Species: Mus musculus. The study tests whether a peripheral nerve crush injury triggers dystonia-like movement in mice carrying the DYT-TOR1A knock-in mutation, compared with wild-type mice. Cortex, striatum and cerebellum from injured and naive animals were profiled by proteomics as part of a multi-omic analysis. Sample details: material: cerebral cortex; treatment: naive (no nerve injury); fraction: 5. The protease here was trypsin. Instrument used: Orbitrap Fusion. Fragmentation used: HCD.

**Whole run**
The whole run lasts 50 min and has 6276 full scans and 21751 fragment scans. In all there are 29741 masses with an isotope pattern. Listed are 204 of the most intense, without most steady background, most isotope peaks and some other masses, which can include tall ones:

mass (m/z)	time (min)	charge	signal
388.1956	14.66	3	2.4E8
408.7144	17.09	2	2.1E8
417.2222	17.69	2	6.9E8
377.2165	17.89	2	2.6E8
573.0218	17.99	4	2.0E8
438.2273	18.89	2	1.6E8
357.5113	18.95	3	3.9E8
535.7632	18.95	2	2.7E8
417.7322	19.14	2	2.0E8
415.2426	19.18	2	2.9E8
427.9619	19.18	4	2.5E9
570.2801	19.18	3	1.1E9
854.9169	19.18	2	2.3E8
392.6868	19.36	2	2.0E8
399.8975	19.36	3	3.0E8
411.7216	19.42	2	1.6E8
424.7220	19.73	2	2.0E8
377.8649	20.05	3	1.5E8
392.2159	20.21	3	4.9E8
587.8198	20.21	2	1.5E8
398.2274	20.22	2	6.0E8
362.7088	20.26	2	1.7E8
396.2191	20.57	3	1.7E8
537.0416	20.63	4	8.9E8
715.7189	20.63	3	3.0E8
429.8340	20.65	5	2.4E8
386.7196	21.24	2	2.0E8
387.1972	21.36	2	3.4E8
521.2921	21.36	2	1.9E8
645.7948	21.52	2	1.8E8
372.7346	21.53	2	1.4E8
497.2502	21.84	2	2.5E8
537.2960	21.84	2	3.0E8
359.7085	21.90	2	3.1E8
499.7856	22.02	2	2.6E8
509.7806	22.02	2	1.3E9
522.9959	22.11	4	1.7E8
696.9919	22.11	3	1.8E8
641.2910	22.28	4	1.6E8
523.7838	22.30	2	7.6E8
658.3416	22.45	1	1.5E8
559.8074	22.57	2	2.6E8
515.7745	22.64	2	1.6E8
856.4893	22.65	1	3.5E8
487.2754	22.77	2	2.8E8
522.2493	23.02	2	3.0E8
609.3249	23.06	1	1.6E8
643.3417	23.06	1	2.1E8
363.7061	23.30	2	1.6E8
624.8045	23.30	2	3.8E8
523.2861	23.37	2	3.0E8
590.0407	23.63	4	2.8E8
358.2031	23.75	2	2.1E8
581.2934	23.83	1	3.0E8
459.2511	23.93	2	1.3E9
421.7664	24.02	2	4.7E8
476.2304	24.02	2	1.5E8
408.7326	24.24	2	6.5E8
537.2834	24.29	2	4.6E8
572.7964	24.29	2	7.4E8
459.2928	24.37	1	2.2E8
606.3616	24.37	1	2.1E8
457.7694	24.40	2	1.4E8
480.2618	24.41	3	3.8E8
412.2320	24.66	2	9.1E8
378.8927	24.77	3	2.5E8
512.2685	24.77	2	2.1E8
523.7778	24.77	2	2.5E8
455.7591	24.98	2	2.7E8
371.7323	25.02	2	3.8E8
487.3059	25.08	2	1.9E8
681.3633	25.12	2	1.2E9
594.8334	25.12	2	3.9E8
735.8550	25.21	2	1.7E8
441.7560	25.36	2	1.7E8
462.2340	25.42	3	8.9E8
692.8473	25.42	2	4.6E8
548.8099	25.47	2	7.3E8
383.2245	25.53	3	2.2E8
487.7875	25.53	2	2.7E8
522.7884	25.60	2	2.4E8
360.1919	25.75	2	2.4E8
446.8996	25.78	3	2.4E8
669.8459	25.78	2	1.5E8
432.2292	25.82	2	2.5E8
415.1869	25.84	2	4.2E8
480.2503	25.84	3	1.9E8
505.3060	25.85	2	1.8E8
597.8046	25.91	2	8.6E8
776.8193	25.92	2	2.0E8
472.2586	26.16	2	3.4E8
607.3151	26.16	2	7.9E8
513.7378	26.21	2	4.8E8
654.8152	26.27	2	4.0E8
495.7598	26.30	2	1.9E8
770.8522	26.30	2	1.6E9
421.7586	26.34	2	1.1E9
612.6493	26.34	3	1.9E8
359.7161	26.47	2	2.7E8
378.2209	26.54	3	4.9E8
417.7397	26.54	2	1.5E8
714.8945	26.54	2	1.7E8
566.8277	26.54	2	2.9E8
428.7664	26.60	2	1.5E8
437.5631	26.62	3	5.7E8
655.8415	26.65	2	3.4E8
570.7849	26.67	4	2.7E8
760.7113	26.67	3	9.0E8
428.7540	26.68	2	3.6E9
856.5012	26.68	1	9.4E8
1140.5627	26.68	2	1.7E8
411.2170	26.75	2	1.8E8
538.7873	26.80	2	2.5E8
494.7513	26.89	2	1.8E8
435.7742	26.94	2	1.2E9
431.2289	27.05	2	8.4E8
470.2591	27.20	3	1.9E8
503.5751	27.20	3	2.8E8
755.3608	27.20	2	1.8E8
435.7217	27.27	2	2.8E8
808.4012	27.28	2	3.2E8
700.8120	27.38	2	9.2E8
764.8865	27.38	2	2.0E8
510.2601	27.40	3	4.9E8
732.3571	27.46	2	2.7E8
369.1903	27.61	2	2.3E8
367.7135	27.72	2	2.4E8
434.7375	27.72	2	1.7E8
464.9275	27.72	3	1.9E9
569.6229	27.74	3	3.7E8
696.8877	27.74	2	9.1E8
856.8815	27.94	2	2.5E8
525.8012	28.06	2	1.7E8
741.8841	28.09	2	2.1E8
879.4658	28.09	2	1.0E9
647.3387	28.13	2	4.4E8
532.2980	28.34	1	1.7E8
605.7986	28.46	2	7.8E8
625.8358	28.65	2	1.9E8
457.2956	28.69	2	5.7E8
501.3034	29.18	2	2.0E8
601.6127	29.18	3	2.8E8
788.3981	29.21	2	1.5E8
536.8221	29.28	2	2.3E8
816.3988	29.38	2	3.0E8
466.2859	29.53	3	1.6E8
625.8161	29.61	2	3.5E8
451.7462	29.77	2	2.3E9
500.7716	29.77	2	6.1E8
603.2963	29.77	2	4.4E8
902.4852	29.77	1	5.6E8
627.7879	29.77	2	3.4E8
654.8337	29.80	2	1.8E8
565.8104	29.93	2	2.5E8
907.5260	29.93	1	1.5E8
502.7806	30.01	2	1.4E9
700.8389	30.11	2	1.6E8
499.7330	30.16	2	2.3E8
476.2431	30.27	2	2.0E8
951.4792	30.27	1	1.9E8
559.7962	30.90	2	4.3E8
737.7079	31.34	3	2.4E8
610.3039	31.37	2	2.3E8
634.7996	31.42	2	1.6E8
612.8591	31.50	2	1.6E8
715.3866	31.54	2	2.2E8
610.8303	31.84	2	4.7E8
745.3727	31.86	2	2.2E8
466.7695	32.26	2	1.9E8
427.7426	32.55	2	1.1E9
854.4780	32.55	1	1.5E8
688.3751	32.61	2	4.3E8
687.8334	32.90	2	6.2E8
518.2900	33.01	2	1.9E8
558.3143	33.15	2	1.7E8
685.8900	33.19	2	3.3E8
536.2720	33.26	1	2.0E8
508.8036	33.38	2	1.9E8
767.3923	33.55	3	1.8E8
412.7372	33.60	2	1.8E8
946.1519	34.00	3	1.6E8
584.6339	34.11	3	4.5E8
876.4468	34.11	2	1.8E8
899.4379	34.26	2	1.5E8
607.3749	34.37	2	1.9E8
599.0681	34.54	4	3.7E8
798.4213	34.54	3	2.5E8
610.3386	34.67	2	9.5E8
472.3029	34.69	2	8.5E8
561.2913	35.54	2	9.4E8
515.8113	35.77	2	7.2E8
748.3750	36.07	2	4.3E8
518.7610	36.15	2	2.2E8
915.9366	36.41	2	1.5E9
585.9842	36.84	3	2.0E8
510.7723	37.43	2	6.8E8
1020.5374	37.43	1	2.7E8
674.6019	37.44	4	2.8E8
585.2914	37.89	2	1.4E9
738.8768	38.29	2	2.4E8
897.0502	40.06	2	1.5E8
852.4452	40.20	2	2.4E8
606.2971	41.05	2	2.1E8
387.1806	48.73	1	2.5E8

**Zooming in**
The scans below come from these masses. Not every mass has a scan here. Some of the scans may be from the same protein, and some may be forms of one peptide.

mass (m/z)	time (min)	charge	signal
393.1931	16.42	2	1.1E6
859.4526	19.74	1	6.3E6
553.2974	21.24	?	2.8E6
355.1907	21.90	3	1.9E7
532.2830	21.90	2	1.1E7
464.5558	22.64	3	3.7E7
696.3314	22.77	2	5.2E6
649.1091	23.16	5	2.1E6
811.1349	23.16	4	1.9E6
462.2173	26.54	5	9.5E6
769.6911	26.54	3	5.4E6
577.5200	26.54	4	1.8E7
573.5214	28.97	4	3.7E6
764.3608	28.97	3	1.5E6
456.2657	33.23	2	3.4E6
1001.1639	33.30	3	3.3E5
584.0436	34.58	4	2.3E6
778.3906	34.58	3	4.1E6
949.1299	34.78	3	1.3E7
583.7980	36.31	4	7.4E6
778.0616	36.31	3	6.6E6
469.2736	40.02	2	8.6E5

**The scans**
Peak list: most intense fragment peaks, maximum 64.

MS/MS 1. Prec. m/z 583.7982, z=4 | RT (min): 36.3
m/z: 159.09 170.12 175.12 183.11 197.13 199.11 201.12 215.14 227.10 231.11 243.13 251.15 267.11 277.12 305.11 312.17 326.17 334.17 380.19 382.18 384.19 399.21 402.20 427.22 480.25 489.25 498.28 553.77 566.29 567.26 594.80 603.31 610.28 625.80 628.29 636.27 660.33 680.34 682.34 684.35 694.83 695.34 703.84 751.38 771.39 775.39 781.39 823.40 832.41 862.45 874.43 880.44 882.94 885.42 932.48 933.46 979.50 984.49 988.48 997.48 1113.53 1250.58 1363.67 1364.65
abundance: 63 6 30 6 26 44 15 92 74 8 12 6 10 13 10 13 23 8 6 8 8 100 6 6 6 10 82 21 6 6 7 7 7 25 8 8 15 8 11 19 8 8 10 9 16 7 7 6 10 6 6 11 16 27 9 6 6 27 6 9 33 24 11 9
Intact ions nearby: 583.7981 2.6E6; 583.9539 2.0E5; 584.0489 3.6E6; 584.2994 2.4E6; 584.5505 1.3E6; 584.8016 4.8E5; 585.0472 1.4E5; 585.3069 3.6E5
Interpreted peaks: 175.12 = y1 +R, 312.17 = y2 +H, 399.21 = y3 +S, 498.28 = y4 +V, 684.35 = y5 +W, 771.39 = y6 +S, 885.42 = y7 +N, 984.49 = y8 +V, 1113.53 = y9 +E, 1250.58 = y10 +H, 625.80 = y10 2+, 1363.67 = y11 +L, 682.34 = y11 2+, 775.39 = y13 2+ +SV, 832.41 = y14 2+ +N, 882.94 = y15 2+ +T, 932.48 = y16 2+ +V, 243.13 = b2 +EL, 781.39 = b14 2+, 382.18 = y3-NH3, 334.17 = y5-NH3 2+, 823.40 = y14-H2O 2+, 874.43 = y15-NH3 2+, 988.48 = y17-NH3 2+, 215.14 = a2, 183.11 = int VT-H2O, 199.11 = int PE-CO, 201.12 = int VT, 227.10 = int PE, 251.15 = int LH, 267.11 = int HE, 326.17 = int PEV, 380.19 = int LHE, 402.20 = int VTNS, 427.22 = int PEVT, 628.29 = int PEVTNS, 159.09 = imm(W)
First choice: ELPEVTNSVLHEVNSWVSHR
Posterior probability: 99%
From: Monoglyceride lipase (Mgll, O35678)

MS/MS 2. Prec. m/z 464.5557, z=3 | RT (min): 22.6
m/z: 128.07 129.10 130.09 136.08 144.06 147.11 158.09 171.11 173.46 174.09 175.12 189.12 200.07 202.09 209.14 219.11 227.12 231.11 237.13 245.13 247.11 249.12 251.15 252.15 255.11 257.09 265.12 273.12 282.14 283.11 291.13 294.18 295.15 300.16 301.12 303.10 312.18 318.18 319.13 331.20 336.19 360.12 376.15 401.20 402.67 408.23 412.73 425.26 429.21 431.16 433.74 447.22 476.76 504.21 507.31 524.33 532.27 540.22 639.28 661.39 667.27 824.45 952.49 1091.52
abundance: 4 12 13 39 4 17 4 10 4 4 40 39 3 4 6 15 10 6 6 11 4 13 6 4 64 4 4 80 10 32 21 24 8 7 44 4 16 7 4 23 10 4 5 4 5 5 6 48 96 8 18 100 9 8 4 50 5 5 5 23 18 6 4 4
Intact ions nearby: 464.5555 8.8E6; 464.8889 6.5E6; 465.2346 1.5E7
Interpreted peaks: 175.12 = y1 +R, 312.18 = y2 +H, 425.26 = y3 +L, 524.33 = y4 +V, 661.39 = y5 +H, 331.20 = y5 2+, 824.45 = y6 +Y, 412.73 = y6 2+, 476.76 = y8 2+ +GA, 158.09 = y1-NH3, 295.15 = y2-NH3, 408.23 = y3-NH3, 507.31 = y4-NH3, 532.27 = y9-H2O 2+, 247.11 = b2-CH4SO, 376.15 = b3-CH4SO, 504.21 = b5-CH4SO, 667.27 = b6-CH4SO, 283.11 = a2, 136.08 = imm(Y)
First choice: M(ox)YEGAYHVLHR
Posterior probability: 99%
From: Monoglyceride lipase (Mgll, O35678)

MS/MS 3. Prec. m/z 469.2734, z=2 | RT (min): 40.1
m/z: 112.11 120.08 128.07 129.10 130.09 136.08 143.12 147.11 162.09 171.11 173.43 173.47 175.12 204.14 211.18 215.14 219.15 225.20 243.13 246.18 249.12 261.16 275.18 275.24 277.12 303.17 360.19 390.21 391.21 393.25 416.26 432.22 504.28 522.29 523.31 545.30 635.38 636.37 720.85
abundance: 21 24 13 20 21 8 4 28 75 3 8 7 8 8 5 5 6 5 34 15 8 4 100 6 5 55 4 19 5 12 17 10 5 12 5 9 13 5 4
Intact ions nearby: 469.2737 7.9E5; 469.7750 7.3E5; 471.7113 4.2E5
Interpreted peaks: 147.11 = y1 +K, 246.18 = y2 +V, 393.25 = y3 +F, 522.29 = y4 +E, 635.38 = y5 +I, 303.17 = b2 +(+26)-LY, 416.26 = b3 +I, 545.30 = b4 +E, 129.10 = y1-H2O, 130.09 = y1-NH3, 504.28 = y4-H2O, 391.21 = y6-NH3 2+, 112.11 = a1, 275.18 = a2, 215.14 = int IE-CO, 243.13 = int IE, 120.08 = imm(F), 136.08 = imm(Y)
First choice: (+26)-LYIEFVK
Posterior probability: 90%
From: Malectin (Mlec, Q6ZQI3)

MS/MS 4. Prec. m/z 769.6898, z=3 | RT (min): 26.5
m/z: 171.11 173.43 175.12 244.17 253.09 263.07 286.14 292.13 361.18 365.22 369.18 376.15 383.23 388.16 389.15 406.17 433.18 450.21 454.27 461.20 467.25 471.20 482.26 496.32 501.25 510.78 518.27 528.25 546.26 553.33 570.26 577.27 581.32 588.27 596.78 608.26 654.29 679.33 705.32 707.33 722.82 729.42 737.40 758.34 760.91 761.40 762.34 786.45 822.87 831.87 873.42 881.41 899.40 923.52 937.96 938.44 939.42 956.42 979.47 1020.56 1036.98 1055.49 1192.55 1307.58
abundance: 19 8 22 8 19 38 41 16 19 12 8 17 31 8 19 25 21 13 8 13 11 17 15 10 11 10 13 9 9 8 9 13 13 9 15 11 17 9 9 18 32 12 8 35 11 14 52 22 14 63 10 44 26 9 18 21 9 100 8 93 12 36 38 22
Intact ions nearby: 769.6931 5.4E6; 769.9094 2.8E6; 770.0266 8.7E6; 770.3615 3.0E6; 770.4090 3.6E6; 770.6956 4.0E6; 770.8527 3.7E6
Interpreted peaks: 175.12 = y1 +R, 361.18 = y3 +GE, 577.27 = y5 +SE, 705.32 = y6 +Q, 762.34 = y7 +G, 899.40 = y8 +H, 450.21 = y8 2+, 956.42 = y9 +G, 1055.49 = y10 +V, 528.25 = y10 2+, 1192.55 = y11 +H, 596.78 = y11 2+, 1307.58 = y12 +D, 654.29 = y12 2+, 722.82 = y13 2+ +H, 758.34 = y14 2+ +A, 831.87 = y15 2+ +F, 881.41 = y16 2+ +V, 937.96 = y17 2+ +L, 171.11 = b2 +GL, 286.14 = b3 +D, 433.18 = b4 +M(ox), 546.26 = b5 +L, 588.27 = y11-NH3 2+, 822.87 = y15-H2O 2+, 369.18 = b4-CH4SO, 482.26 = b5-CH4SO, 518.27 = a5, 253.09 = int HD, 263.07 = int DM(ox), 376.15 = int LDM(ox), 471.20 = int FAHD
First choice: GLDM(ox)LVFAHDHVGHGQSEGER
Posterior probability: 99%
From: Monoglyceride lipase (Mgll, O35678)

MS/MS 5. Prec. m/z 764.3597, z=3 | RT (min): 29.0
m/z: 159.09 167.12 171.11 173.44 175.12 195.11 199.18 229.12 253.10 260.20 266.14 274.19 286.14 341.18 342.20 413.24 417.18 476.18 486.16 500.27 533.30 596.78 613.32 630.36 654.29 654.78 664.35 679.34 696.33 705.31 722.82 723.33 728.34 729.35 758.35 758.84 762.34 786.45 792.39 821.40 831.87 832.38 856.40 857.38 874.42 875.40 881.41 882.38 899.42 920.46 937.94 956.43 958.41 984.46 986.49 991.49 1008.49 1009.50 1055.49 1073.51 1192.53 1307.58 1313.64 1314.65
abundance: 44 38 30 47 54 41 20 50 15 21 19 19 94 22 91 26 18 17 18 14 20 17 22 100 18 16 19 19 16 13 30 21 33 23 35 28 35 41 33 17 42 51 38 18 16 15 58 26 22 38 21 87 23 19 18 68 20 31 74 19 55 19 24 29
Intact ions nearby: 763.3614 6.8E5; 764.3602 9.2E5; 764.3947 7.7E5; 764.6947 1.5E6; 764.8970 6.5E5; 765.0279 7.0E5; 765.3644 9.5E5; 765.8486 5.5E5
Compared with scan 4, this peptide measures about 15.99 Da lighter. The peaks in common include that scan's y11 2+, y12, y12 2+, y13 2+, y14 2+, y15 2+, y16 2+ and y17 2+. Moved by the same mass: that scan's b4 to 417.18.
Interpreted peaks: 175.12 = y1 +R, 705.31 = y6, 762.34 = y7 +G, 956.43 = y9 +GH, 1055.49 = y10 +V, 1192.53 = y11 +H, 596.78 = y11 2+, 1307.58 = y12 +D, 654.29 = y12 2+, 722.82 = y13 2+ +H, 758.35 = y14 2+ +A, 831.87 = y15 2+ +F, 881.41 = y16 2+ +V, 937.94 = y17 2+ +L, 171.11 = b2 +GL, 286.14 = b3 +D, 417.18 = b4 +M, 882.38 = y8-NH3, 832.38 = y15 2+ M+1
First choice: GLDMLVFAHDHVGHGQSEGER
Posterior probability: 99%
From: Monoglyceride lipase (Mgll, O35678)

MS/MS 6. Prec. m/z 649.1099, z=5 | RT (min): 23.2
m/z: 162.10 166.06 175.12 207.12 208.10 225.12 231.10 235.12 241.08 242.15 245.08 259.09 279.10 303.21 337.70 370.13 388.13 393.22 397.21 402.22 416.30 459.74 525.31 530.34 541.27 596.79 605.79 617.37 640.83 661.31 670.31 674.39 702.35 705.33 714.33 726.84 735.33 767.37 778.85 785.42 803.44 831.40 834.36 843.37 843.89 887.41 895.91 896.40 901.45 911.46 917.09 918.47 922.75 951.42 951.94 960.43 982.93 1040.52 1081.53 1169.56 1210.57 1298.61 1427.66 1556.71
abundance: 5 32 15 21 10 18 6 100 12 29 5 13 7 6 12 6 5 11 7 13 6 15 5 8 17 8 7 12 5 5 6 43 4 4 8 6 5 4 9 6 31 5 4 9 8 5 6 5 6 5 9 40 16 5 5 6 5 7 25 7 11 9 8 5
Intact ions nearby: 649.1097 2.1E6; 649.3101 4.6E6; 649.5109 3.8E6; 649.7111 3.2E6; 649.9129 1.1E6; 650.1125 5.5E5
Interpreted peaks: 175.12 = y1 +R, 303.21 = y2 +K, 416.30 = y3 +L, 530.34 = y4 +N, 617.37 = y5 +S, 674.39 = y6 +G, 337.70 = y6 2+, 803.44 = y7 +E, 402.22 = y7 2+, 918.47 = y8 +D, 459.74 = y8 2+, 1081.53 = y9 +Y, 541.27 = y9 2+, 1210.57 = y10 +E, 605.79 = y10 2+, 670.31 = y11 2+ +E, 242.15 = b2 +LQ, 785.42 = y7-H2O, 393.22 = y7-H2O 2+, 596.79 = y10-H2O 2+, 661.31 = y11-H2O 2+, 225.12 = b2-NH3, 207.12 = int PH-CO, 231.10 = int EE-CO, 235.12 = int PH, 241.08 = int EE-H2O, 245.08 = int DE, 259.09 = int EE, 279.10 = int YD, 370.13 = int EEE-H2O, 388.13 = int EEE, 397.21 = int PGLE
First choice: LQPHPGLEKKEEEEEEEEYDEGSNLKR
Posterior probability: 99%
From: Malectin (Mlec, Q6ZQI3)

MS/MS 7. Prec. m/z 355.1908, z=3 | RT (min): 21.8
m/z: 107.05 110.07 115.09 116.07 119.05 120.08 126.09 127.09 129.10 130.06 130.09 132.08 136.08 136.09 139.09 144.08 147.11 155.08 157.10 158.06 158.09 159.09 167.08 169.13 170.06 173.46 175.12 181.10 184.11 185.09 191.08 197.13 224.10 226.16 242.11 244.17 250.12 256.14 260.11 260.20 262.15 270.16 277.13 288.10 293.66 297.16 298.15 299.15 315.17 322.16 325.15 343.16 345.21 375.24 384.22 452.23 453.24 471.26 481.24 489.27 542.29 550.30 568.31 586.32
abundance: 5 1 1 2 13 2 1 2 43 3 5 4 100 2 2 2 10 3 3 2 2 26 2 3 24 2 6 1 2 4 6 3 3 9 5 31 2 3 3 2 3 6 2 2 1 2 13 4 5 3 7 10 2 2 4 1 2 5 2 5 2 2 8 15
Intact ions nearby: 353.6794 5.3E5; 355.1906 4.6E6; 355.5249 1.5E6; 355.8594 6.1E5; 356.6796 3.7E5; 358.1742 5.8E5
Interpreted peaks: 147.11 = y1 +K, 244.17 = y2 +P, 345.21 = y3 +T, 489.27 = y5 +SG, 586.32 = y6 +P, 293.66 = y6 2+, 129.10 = y1-H2O, 130.09 = y1-NH3, 226.16 = y2-H2O, 384.22 = y4-H2O, 471.26 = y5-H2O, 568.31 = y6-H2O, 322.16 = a2, 157.10 = int PS-CO, 167.08 = int PS-H2O, 185.09 = int PS, 224.10 = int PSG-H2O, 242.11 = int PSG, 343.16 = int PSGT, 136.08 = imm(Y), 159.09 = imm(W)
First choice: YWKPSGTPK
Posterior probability: 99%
From: Monoglyceride lipase (Mgll, O35678)

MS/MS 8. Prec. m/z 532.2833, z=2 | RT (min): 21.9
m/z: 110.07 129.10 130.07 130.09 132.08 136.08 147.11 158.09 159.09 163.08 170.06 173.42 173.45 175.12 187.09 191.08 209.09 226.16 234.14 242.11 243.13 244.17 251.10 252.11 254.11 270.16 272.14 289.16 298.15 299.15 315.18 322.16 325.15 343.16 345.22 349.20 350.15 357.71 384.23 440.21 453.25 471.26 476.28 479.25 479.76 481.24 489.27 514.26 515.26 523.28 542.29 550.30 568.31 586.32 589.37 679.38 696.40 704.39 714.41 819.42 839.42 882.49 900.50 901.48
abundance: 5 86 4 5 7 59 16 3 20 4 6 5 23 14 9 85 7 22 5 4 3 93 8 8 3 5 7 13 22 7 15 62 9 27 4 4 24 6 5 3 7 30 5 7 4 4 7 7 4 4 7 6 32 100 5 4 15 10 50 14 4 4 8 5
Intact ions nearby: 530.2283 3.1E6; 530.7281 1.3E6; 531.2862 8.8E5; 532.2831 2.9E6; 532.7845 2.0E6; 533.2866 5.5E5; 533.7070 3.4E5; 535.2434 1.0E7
Same neutral mass as scan 7, in a different charge state and at about the same time. Recurring here: scan 7's y1, y2, y3, y5 and y6.
Interpreted peaks: 147.11 = y1 +K, 244.17 = y2 +P, 345.22 = y3 +T, 489.27 = y5 +SG, 586.32 = y6 +P, 714.41 = y7 +K, 357.71 = y7 2+, 900.50 = y8 +W, 350.15 = b2 +YW, 129.10 = y1-H2O, 130.09 = y1-NH3, 226.16 = y2-H2O, 384.23 = y4-H2O, 471.26 = y5-H2O, 568.31 = y6-H2O, 696.40 = y7-H2O, 349.20 = y7-NH3 2+, 882.49 = y8-H2O, 322.16 = a2, 523.28 = p-H2O 2+, 242.11 = int PSG, 315.18 = int WK, 343.16 = int PSGT, 440.21 = int PSGTP, 136.08 = imm(Y), 159.09 = imm(W)
First choice: YWKPSGTPK
Posterior probability: 99%
From: Monoglyceride lipase (Mgll, O35678)

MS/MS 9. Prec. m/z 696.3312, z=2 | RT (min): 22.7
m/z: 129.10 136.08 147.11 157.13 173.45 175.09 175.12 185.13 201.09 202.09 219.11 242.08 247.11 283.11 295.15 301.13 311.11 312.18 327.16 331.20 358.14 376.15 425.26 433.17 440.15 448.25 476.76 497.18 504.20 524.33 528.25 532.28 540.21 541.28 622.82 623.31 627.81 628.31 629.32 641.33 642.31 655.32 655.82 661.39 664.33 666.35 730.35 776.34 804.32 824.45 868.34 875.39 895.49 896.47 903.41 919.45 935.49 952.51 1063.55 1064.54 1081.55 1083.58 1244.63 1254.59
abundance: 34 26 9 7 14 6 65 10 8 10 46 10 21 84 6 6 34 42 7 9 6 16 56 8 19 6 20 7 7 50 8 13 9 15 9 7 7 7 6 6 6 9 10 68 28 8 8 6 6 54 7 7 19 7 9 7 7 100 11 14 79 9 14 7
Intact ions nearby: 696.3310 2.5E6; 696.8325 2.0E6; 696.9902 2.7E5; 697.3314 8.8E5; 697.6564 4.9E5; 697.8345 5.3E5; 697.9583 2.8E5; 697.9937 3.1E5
Same neutral mass as scan 2, in a different charge state and at about the same time. Shared peaks include that scan's y1, y2, y3, y4, y5, y5 2+, y6 and y8 2+.
Interpreted peaks: 175.12 = y1 +R, 312.18 = y2 +H, 425.26 = y3 +L, 524.33 = y4 +V, 661.39 = y5 +H, 331.20 = y5 2+, 824.45 = y6 +Y, 895.49 = y7 +A, 448.25 = y7 2+, 952.51 = y8 +G, 476.76 = y8 2+, 1081.55 = y9 +E, 541.28 = y9 2+, 1244.63 = y10 +Y, 622.82 = y10 2+, 311.11 = b2 +M(ox)Y, 440.15 = b3 +E, 497.18 = b4 +G, 868.34 = b7 +AYH, 295.15 = y2-NH3, 935.49 = y8-NH3, 1063.55 = y9-H2O, 1064.54 = y9-NH3, 532.28 = y9-H2O 2+, 247.11 = b2-CH4SO, 376.15 = b3-CH4SO, 433.17 = b4-CH4SO, 283.11 = a2, 664.33 = p-CH4SO 2+, 301.13 = int YH, 136.08 = imm(Y)
First choice: M(ox)YEGAYHVLHR
Posterior probability: 99%
From: Monoglyceride lipase (Mgll, O35678)

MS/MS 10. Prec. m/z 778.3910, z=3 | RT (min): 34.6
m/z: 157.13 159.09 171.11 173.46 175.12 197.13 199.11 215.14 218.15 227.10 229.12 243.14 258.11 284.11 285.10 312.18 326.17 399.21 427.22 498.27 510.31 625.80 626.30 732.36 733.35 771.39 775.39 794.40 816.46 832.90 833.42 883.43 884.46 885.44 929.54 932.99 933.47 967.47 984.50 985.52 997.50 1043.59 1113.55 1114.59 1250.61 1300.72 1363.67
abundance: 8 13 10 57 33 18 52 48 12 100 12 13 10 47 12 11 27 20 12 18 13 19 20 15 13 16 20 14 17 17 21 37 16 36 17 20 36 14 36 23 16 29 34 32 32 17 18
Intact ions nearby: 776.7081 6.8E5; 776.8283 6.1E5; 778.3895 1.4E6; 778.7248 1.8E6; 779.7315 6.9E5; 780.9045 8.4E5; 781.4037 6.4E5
Against scan 1, the neutral mass is about 0.99 Da heavier. Recurring here: that scan's y4, y6, y7, y8, y9, y10 2+, y11 and y13 2+. Moved by the same mass, divided by the ion's charge: that scan's y14 2+ to 832.90, y15 2+ to 883.43, y16 2+ to 932.99.
Interpreted peaks: 175.12 = y1 +R, 312.18 = y2 +H, 399.21 = y3 +S, 498.27 = y4 +V, 771.39 = y6 +SW, 885.44 = y7 +N, 984.50 = y8 +V, 1113.55 = y9 +E, 1250.61 = y10 +H, 625.80 = y10 2+, 1363.67 = y11 +L, 775.39 = y13 2+ +SV, 832.90 = y14 2+ +N(deam), 883.43 = y15 2+ +T, 932.99 = y16 2+ +V, 997.50 = y17 2+ +E, 243.14 = b2 +EL, 967.47 = y8-NH3, 215.14 = a2, 199.11 = int PE-CO, 227.10 = int PE, 229.12 = int EV, 326.17 = int PEV, 427.22 = int PEVT, 159.09 = imm(W), 626.30 = y10 2+ M+1
First choice: ELPEVTN(deam)SVLHEVNSWVSHR
Posterior probability: 98%
From: Monoglyceride lipase (Mgll, O35678)

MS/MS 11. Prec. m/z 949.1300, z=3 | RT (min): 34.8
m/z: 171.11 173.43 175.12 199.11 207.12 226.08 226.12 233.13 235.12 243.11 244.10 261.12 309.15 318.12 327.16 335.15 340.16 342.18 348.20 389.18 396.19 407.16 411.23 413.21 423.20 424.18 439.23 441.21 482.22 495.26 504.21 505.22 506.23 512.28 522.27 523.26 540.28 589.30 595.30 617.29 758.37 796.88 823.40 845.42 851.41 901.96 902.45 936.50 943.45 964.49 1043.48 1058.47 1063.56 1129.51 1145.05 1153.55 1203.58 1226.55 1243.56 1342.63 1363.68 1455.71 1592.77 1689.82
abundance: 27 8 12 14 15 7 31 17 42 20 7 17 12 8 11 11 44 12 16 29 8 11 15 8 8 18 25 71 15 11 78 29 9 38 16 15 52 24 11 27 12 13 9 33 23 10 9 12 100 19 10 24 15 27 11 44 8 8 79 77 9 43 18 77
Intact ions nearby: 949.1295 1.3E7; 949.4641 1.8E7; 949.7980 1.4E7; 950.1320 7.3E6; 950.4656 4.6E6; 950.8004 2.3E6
Interpreted peaks: 175.12 = y1 +R, 335.15 = y2 +C(cam), 482.22 = y3 +F, 595.30 = y4 +L, 758.37 = y5 +Y, 943.45 = y7 +GQ, 1058.47 = y8 +D, 1129.51 = y9 +A, 1243.56 = y10 +N, 1342.63 = y11 +V, 1455.71 = y12 +L, 1592.77 = y13 +H, 796.88 = y13 2+, 1689.82 = y14 +P, 845.42 = y14 2+, 901.96 = y15 2+ +L, 1153.55 = y19 2+, 199.11 = b2 +TP, 327.16 = b3 +Q, 441.21 = b4 +N, 540.28 = b5 +V, 1043.48 = b9, 318.12 = y2-NH3, 1145.05 = y19-NH3 2+, 1363.68 = y23-H2O 2+, 309.15 = b3-H2O, 423.20 = b4-H2O, 424.18 = b4-NH3, 522.27 = b5-H2O, 523.26 = b5-NH3, 171.11 = a2, 413.21 = a4, 512.28 = a5, 207.12 = int PH-CO, 226.12 = int PQ, 233.13 = int PY-CO, 235.12 = int PH, 243.11 = int QN, 244.10 = int QD, 261.12 = int PY, 340.16 = int PQN, 342.18 = int QNV, 348.20 = int LPH, 389.18 = int PYQ, 407.16 = int YQD, 439.23 = int PQNV, 504.21 = int PYQD, 617.29 = int PYQDL
First choice: TPQNVPYQDLPHLVNADGQYLFC(cam)R
Posterior probability: 99%
From: Monoglyceride lipase (Mgll, O35678)

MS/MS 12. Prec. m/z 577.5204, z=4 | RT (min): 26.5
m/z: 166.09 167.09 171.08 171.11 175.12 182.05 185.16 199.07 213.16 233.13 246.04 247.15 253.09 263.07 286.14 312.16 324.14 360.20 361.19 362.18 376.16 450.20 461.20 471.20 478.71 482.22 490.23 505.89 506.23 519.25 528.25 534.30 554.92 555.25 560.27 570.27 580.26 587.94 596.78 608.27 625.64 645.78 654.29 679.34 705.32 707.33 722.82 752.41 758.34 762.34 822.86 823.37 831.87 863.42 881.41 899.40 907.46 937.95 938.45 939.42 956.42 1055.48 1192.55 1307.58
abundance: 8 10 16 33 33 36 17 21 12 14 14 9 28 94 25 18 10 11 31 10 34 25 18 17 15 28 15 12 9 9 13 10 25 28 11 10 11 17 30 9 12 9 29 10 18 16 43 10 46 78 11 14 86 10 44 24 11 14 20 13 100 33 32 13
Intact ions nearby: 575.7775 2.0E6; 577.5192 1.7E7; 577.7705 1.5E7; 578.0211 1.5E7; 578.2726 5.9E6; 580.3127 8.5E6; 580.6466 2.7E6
The same neutral mass as scan 4, in a different charge state and at about the same time. Recurring here: that scan's y11 2+, y12, y12 2+, y13 2+, y14 2+, y15 2+, y16 2+ and y17 2+.
Interpreted peaks: 175.12 = y1 +R, 361.19 = y3 +GE, 490.23 = y4 +E, 705.32 = y6 +QS, 762.34 = y7 +G, 899.40 = y8 +H, 450.20 = y8 2+, 956.42 = y9 +G, 478.71 = y9 2+, 1055.48 = y10 +V, 528.25 = y10 2+, 1192.55 = y11 +H, 596.78 = y11 2+, 1307.58 = y12 +D, 654.29 = y12 2+, 722.82 = y13 2+ +H, 758.34 = y14 2+ +A, 505.89 = y14 3+, 831.87 = y15 2+ +F, 554.92 = y15 3+, 881.41 = y16 2+ +V, 587.94 = y16 3+, 937.95 = y17 2+ +L, 625.64 = y17 3+, 171.11 = b2 +GL, 286.14 = b3 +D, 645.78 = y12-NH3 2+, 822.86 = y15-H2O 2+, 185.16 = int LV-CO, 213.16 = int LV, 247.15 = int VF, 253.09 = int HD, 263.07 = int DM(ox), 376.16 = int LDM(ox), 555.25 = y15 3+ M+1, 823.37 = y15-H2O 2+ M+1, 938.45 = y17 2+ M+1
First choice: GLDM(ox)LVFAHDHVGHGQSEGER
Posterior probability: 99%
From: Monoglyceride lipase (Mgll, O35678)

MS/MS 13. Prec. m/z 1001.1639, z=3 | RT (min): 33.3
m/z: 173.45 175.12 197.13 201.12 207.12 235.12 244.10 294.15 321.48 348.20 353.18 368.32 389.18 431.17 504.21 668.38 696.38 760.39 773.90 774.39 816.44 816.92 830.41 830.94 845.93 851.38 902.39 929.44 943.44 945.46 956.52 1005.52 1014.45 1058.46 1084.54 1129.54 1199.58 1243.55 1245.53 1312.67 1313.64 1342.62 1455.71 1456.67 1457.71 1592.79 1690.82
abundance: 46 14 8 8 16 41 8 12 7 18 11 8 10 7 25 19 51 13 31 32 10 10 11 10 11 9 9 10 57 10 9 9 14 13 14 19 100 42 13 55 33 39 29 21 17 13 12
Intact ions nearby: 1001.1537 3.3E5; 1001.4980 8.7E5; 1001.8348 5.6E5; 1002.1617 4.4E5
Compared with scan 11, this peptide measures about 156.10 Da heavier. Recurring here: that scan's y1, y7, y8, y10, y11 and y12. Moved by the same mass: scan 11's b5 to 696.38 (b6 here), b9 to 1199.58 (b10 here).
Interpreted peaks: 175.12 = y1 +R, 943.44 = y7, 1058.46 = y8 +D, 1243.55 = y10 +NA, 1342.62 = y11 +V, 1455.71 = y12 +L, 696.38 = b6, 1199.58 = b10, 1312.67 = b11 +L, 773.90 = b13 2+ +PH, 197.13 = int VP, 207.12 = int PH-CO, 235.12 = int PH, 348.20 = int LPH
First choice: RTPQNVPYQDLPHLVNADGQYLFC(cam)R
Posterior probability: 90%
From: Monoglyceride lipase (Mgll, O35678)

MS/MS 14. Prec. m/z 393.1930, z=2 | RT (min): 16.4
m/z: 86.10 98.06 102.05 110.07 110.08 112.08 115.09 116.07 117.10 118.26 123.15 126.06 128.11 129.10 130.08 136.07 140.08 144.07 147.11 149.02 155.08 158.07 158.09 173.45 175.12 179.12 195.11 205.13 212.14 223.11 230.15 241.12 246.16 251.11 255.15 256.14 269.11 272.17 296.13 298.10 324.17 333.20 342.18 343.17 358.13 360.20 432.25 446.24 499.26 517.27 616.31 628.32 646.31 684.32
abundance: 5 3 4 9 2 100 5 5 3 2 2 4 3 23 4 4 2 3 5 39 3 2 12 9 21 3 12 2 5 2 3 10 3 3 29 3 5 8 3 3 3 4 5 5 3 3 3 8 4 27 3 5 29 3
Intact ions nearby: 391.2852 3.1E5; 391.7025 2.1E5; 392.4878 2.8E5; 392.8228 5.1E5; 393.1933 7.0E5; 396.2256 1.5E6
Interpreted peaks: 175.12 = y1 +R, 272.17 = y2 +P, 446.24 = y4 +SS, 517.27 = y5 +A, 646.31 = y6 +E, 269.11 = b2 +(ac)-PE, 158.09 = y1-NH3, 255.15 = y2-NH3, 342.18 = y3-NH3, 499.26 = y5-H2O, 251.11 = b2-H2O, 112.08 = a1, 241.12 = a2, 102.05 = imm(E)
First choice: (ac)-PEASSPR
Posterior probability: 99%
From: Monoglyceride lipase (Mgll, O35678) (or a close relative)

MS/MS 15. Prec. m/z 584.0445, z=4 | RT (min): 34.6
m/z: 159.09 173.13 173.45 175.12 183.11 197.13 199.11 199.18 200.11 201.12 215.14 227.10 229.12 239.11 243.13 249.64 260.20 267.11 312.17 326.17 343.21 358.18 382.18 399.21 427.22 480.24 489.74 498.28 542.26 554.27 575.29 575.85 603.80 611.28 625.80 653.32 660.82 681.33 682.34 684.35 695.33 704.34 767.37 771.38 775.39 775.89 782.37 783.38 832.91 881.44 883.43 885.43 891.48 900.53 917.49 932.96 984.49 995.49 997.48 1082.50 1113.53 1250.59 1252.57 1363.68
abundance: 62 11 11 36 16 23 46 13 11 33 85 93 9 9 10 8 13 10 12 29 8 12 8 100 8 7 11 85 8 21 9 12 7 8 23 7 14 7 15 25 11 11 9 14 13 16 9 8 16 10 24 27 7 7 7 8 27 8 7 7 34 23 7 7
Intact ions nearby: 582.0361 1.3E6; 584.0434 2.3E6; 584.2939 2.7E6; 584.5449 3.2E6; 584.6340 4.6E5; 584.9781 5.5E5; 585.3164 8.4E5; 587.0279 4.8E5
Same neutral mass as scan 10, in a different charge state and at about the same time. Shared peaks include that scan's y8, y9, y10, y10 2+, y11, y13 2+, y14 2+ and y15 2+.
Interpreted peaks: 175.12 = y1 +R, 312.17 = y2 +H, 399.21 = y3 +S, 200.11 = y3 2+, 498.28 = y4 +V, 249.64 = y4 2+, 684.35 = y5 +W, 771.38 = y6 +S, 885.43 = y7 +N, 984.49 = y8 +V, 1113.53 = y9 +E, 1250.59 = y10 +H, 625.80 = y10 2+, 1363.68 = y11 +L, 682.34 = y11 2+, 775.39 = y13 2+ +SV, 832.91 = y14 2+ +N(deam), 883.43 = y15 2+ +T, 932.96 = y16 2+ +V, 997.48 = y17 2+ +E, 243.13 = b2 +EL, 382.18 = y3-NH3, 215.14 = a2, 173.13 = int VT-CO, 183.11 = int VT-H2O, 199.11 = int PE-CO, 201.12 = int VT, 227.10 = int PE, 239.11 = int HE-CO, 267.11 = int HE, 326.17 = int PEV, 427.22 = int PEVT, 159.09 = imm(W), 775.89 = y13 2+ M+1
First choice: ELPEVTN(deam)SVLHEVNSWVSHR
Posterior probability: 90%
From: Monoglyceride lipase (Mgll, O35678)

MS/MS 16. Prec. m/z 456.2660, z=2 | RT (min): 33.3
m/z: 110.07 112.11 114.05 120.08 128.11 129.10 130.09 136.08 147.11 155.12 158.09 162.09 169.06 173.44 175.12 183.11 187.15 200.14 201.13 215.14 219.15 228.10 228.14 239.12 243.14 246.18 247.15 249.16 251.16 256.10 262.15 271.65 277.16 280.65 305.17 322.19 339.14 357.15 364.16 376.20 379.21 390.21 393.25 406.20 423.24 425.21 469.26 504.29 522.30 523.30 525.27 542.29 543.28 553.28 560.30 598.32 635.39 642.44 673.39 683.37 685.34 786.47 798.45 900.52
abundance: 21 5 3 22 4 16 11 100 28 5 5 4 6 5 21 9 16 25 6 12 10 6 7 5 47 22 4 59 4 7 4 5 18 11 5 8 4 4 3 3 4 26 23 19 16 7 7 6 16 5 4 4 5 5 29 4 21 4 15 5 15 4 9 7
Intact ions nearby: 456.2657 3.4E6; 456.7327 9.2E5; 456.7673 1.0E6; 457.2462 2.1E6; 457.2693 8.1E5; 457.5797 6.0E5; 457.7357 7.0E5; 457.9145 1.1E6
Relative to scan 3, the neutral mass is about 26.01 Da lighter. Recurring here: that scan's y1, y2, y3, y4 and y5. Shifted by that mass: scan 3's b2 to 277.16.
Interpreted peaks: 147.11 = y1 +K, 246.18 = y2 +V, 393.25 = y3 +F, 522.30 = y4 +E, 635.39 = y5 +I, 798.45 = y6 +Y, 277.16 = b2 +LY, 129.10 = y1-H2O, 130.09 = y1-NH3, 504.29 = y4-H2O, 249.16 = a2, 215.14 = int IE-CO, 219.15 = int FV-CO, 243.14 = int IE, 247.15 = int FV, 390.21 = int IEF, 406.20 = int YIE, 120.08 = imm(F), 136.08 = imm(Y)
First choice: LYIEFVK
Posterior probability: 99%
From: Malectin (Mlec, Q6ZQI3)

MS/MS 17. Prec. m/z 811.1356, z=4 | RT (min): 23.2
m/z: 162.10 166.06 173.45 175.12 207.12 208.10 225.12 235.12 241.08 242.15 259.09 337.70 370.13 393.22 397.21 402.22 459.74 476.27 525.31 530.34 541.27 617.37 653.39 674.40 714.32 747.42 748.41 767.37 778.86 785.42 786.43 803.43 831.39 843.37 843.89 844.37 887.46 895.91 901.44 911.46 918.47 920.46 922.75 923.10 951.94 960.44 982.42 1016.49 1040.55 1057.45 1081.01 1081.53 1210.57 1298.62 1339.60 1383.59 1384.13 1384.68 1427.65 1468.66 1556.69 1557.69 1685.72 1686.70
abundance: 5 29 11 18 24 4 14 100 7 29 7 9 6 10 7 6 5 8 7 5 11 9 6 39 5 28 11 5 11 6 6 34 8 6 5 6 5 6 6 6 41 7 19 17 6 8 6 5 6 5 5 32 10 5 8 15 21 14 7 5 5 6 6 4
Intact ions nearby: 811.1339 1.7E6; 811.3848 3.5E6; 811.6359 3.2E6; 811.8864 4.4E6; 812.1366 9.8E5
Same neutral mass as scan 6, in a different charge state and at about the same time. Recurring here: scan 6's y6 2+, y7, y7 2+, y8, y8 2+, y9, y9 2+ and y10.
Interpreted peaks: 175.12 = y1 +R, 530.34 = y4 +NLK, 617.37 = y5 +S, 674.40 = y6 +G, 337.70 = y6 2+, 803.43 = y7 +E, 402.22 = y7 2+, 918.47 = y8 +D, 459.74 = y8 2+, 1081.53 = y9 +Y, 541.27 = y9 2+, 1210.57 = y10 +E, 1339.60 = y11 +E, 1468.66 = y12 +E, 1057.45 = y17 2+, 922.75 = y23 3+, 242.15 = b2 +LQ, 476.27 = b4 +PH, 951.94 = b16 2+, 1016.49 = b17 2+ +E, 1081.01 = b18 2+ +E, 785.42 = y7-H2O, 393.22 = y7-H2O 2+, 901.44 = y8-NH3, 225.12 = b2-NH3, 207.12 = int PH-CO, 235.12 = int PH, 241.08 = int EE-H2O, 259.09 = int EE, 397.21 = int PGLE, 525.31 = int PGLEK
First choice: LQPHPGLEKKEEEEEEEEYDEGSNLKR
Posterior probability: 99%
From: Malectin (Mlec, Q6ZQI3)

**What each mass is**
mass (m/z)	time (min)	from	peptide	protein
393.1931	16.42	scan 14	(ac)-PEASSPR	Mgll (or a close relative)
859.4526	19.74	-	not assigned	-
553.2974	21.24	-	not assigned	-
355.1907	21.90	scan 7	YWKPSGTPK	Mgll
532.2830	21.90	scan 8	YWKPSGTPK	Mgll
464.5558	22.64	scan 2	M(ox)YEGAYHVLHR	Mgll
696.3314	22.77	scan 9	M(ox)YEGAYHVLHR	Mgll
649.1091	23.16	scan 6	LQPHPGLEKKEEEEEEEEYDEGSNLKR	Mlec
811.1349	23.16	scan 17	LQPHPGLEKKEEEEEEEEYDEGSNLKR	Mlec
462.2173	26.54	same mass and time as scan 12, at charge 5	GLDM(ox)LVFAHDHVGHGQSEGER	Mgll
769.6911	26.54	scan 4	GLDM(ox)LVFAHDHVGHGQSEGER	Mgll
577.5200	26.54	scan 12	GLDM(ox)LVFAHDHVGHGQSEGER	Mgll
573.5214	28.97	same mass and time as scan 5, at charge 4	GLDMLVFAHDHVGHGQSEGER	Mgll
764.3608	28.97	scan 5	GLDMLVFAHDHVGHGQSEGER	Mgll
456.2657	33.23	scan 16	LYIEFVK	Mlec
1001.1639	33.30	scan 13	RTPQNVPYQDLPHLVNADGQYLFC(cam)R	Mgll
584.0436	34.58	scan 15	ELPEVTN(deam)SVLHEVNSWVSHR	Mgll
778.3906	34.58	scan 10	ELPEVTN(deam)SVLHEVNSWVSHR	Mgll
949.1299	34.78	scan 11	TPQNVPYQDLPHLVNADGQYLFC(cam)R	Mgll
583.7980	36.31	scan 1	ELPEVTNSVLHEVNSWVSHR	Mgll
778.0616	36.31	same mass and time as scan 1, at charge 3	ELPEVTNSVLHEVNSWVSHR	Mgll
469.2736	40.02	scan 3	(+26)-LYIEFVK	Mlec

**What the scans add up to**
- Scans 1, 2, 4, 5, 7, 8, 9, 10, 11, 12, 13, 14 and 15: 7 peptides of Monoglyceride lipase (Mgll, O35678). These scans cover residues 2-42, 67-87 and 263-293 of its 303 residues. 1 of the peptides could also come from a close relative.
- Scans 3, 6, 16 and 17: 2 peptides of Malectin (Mlec, Q6ZQI3). These scans cover residues 190-196 and 220-246 of its 291 residues.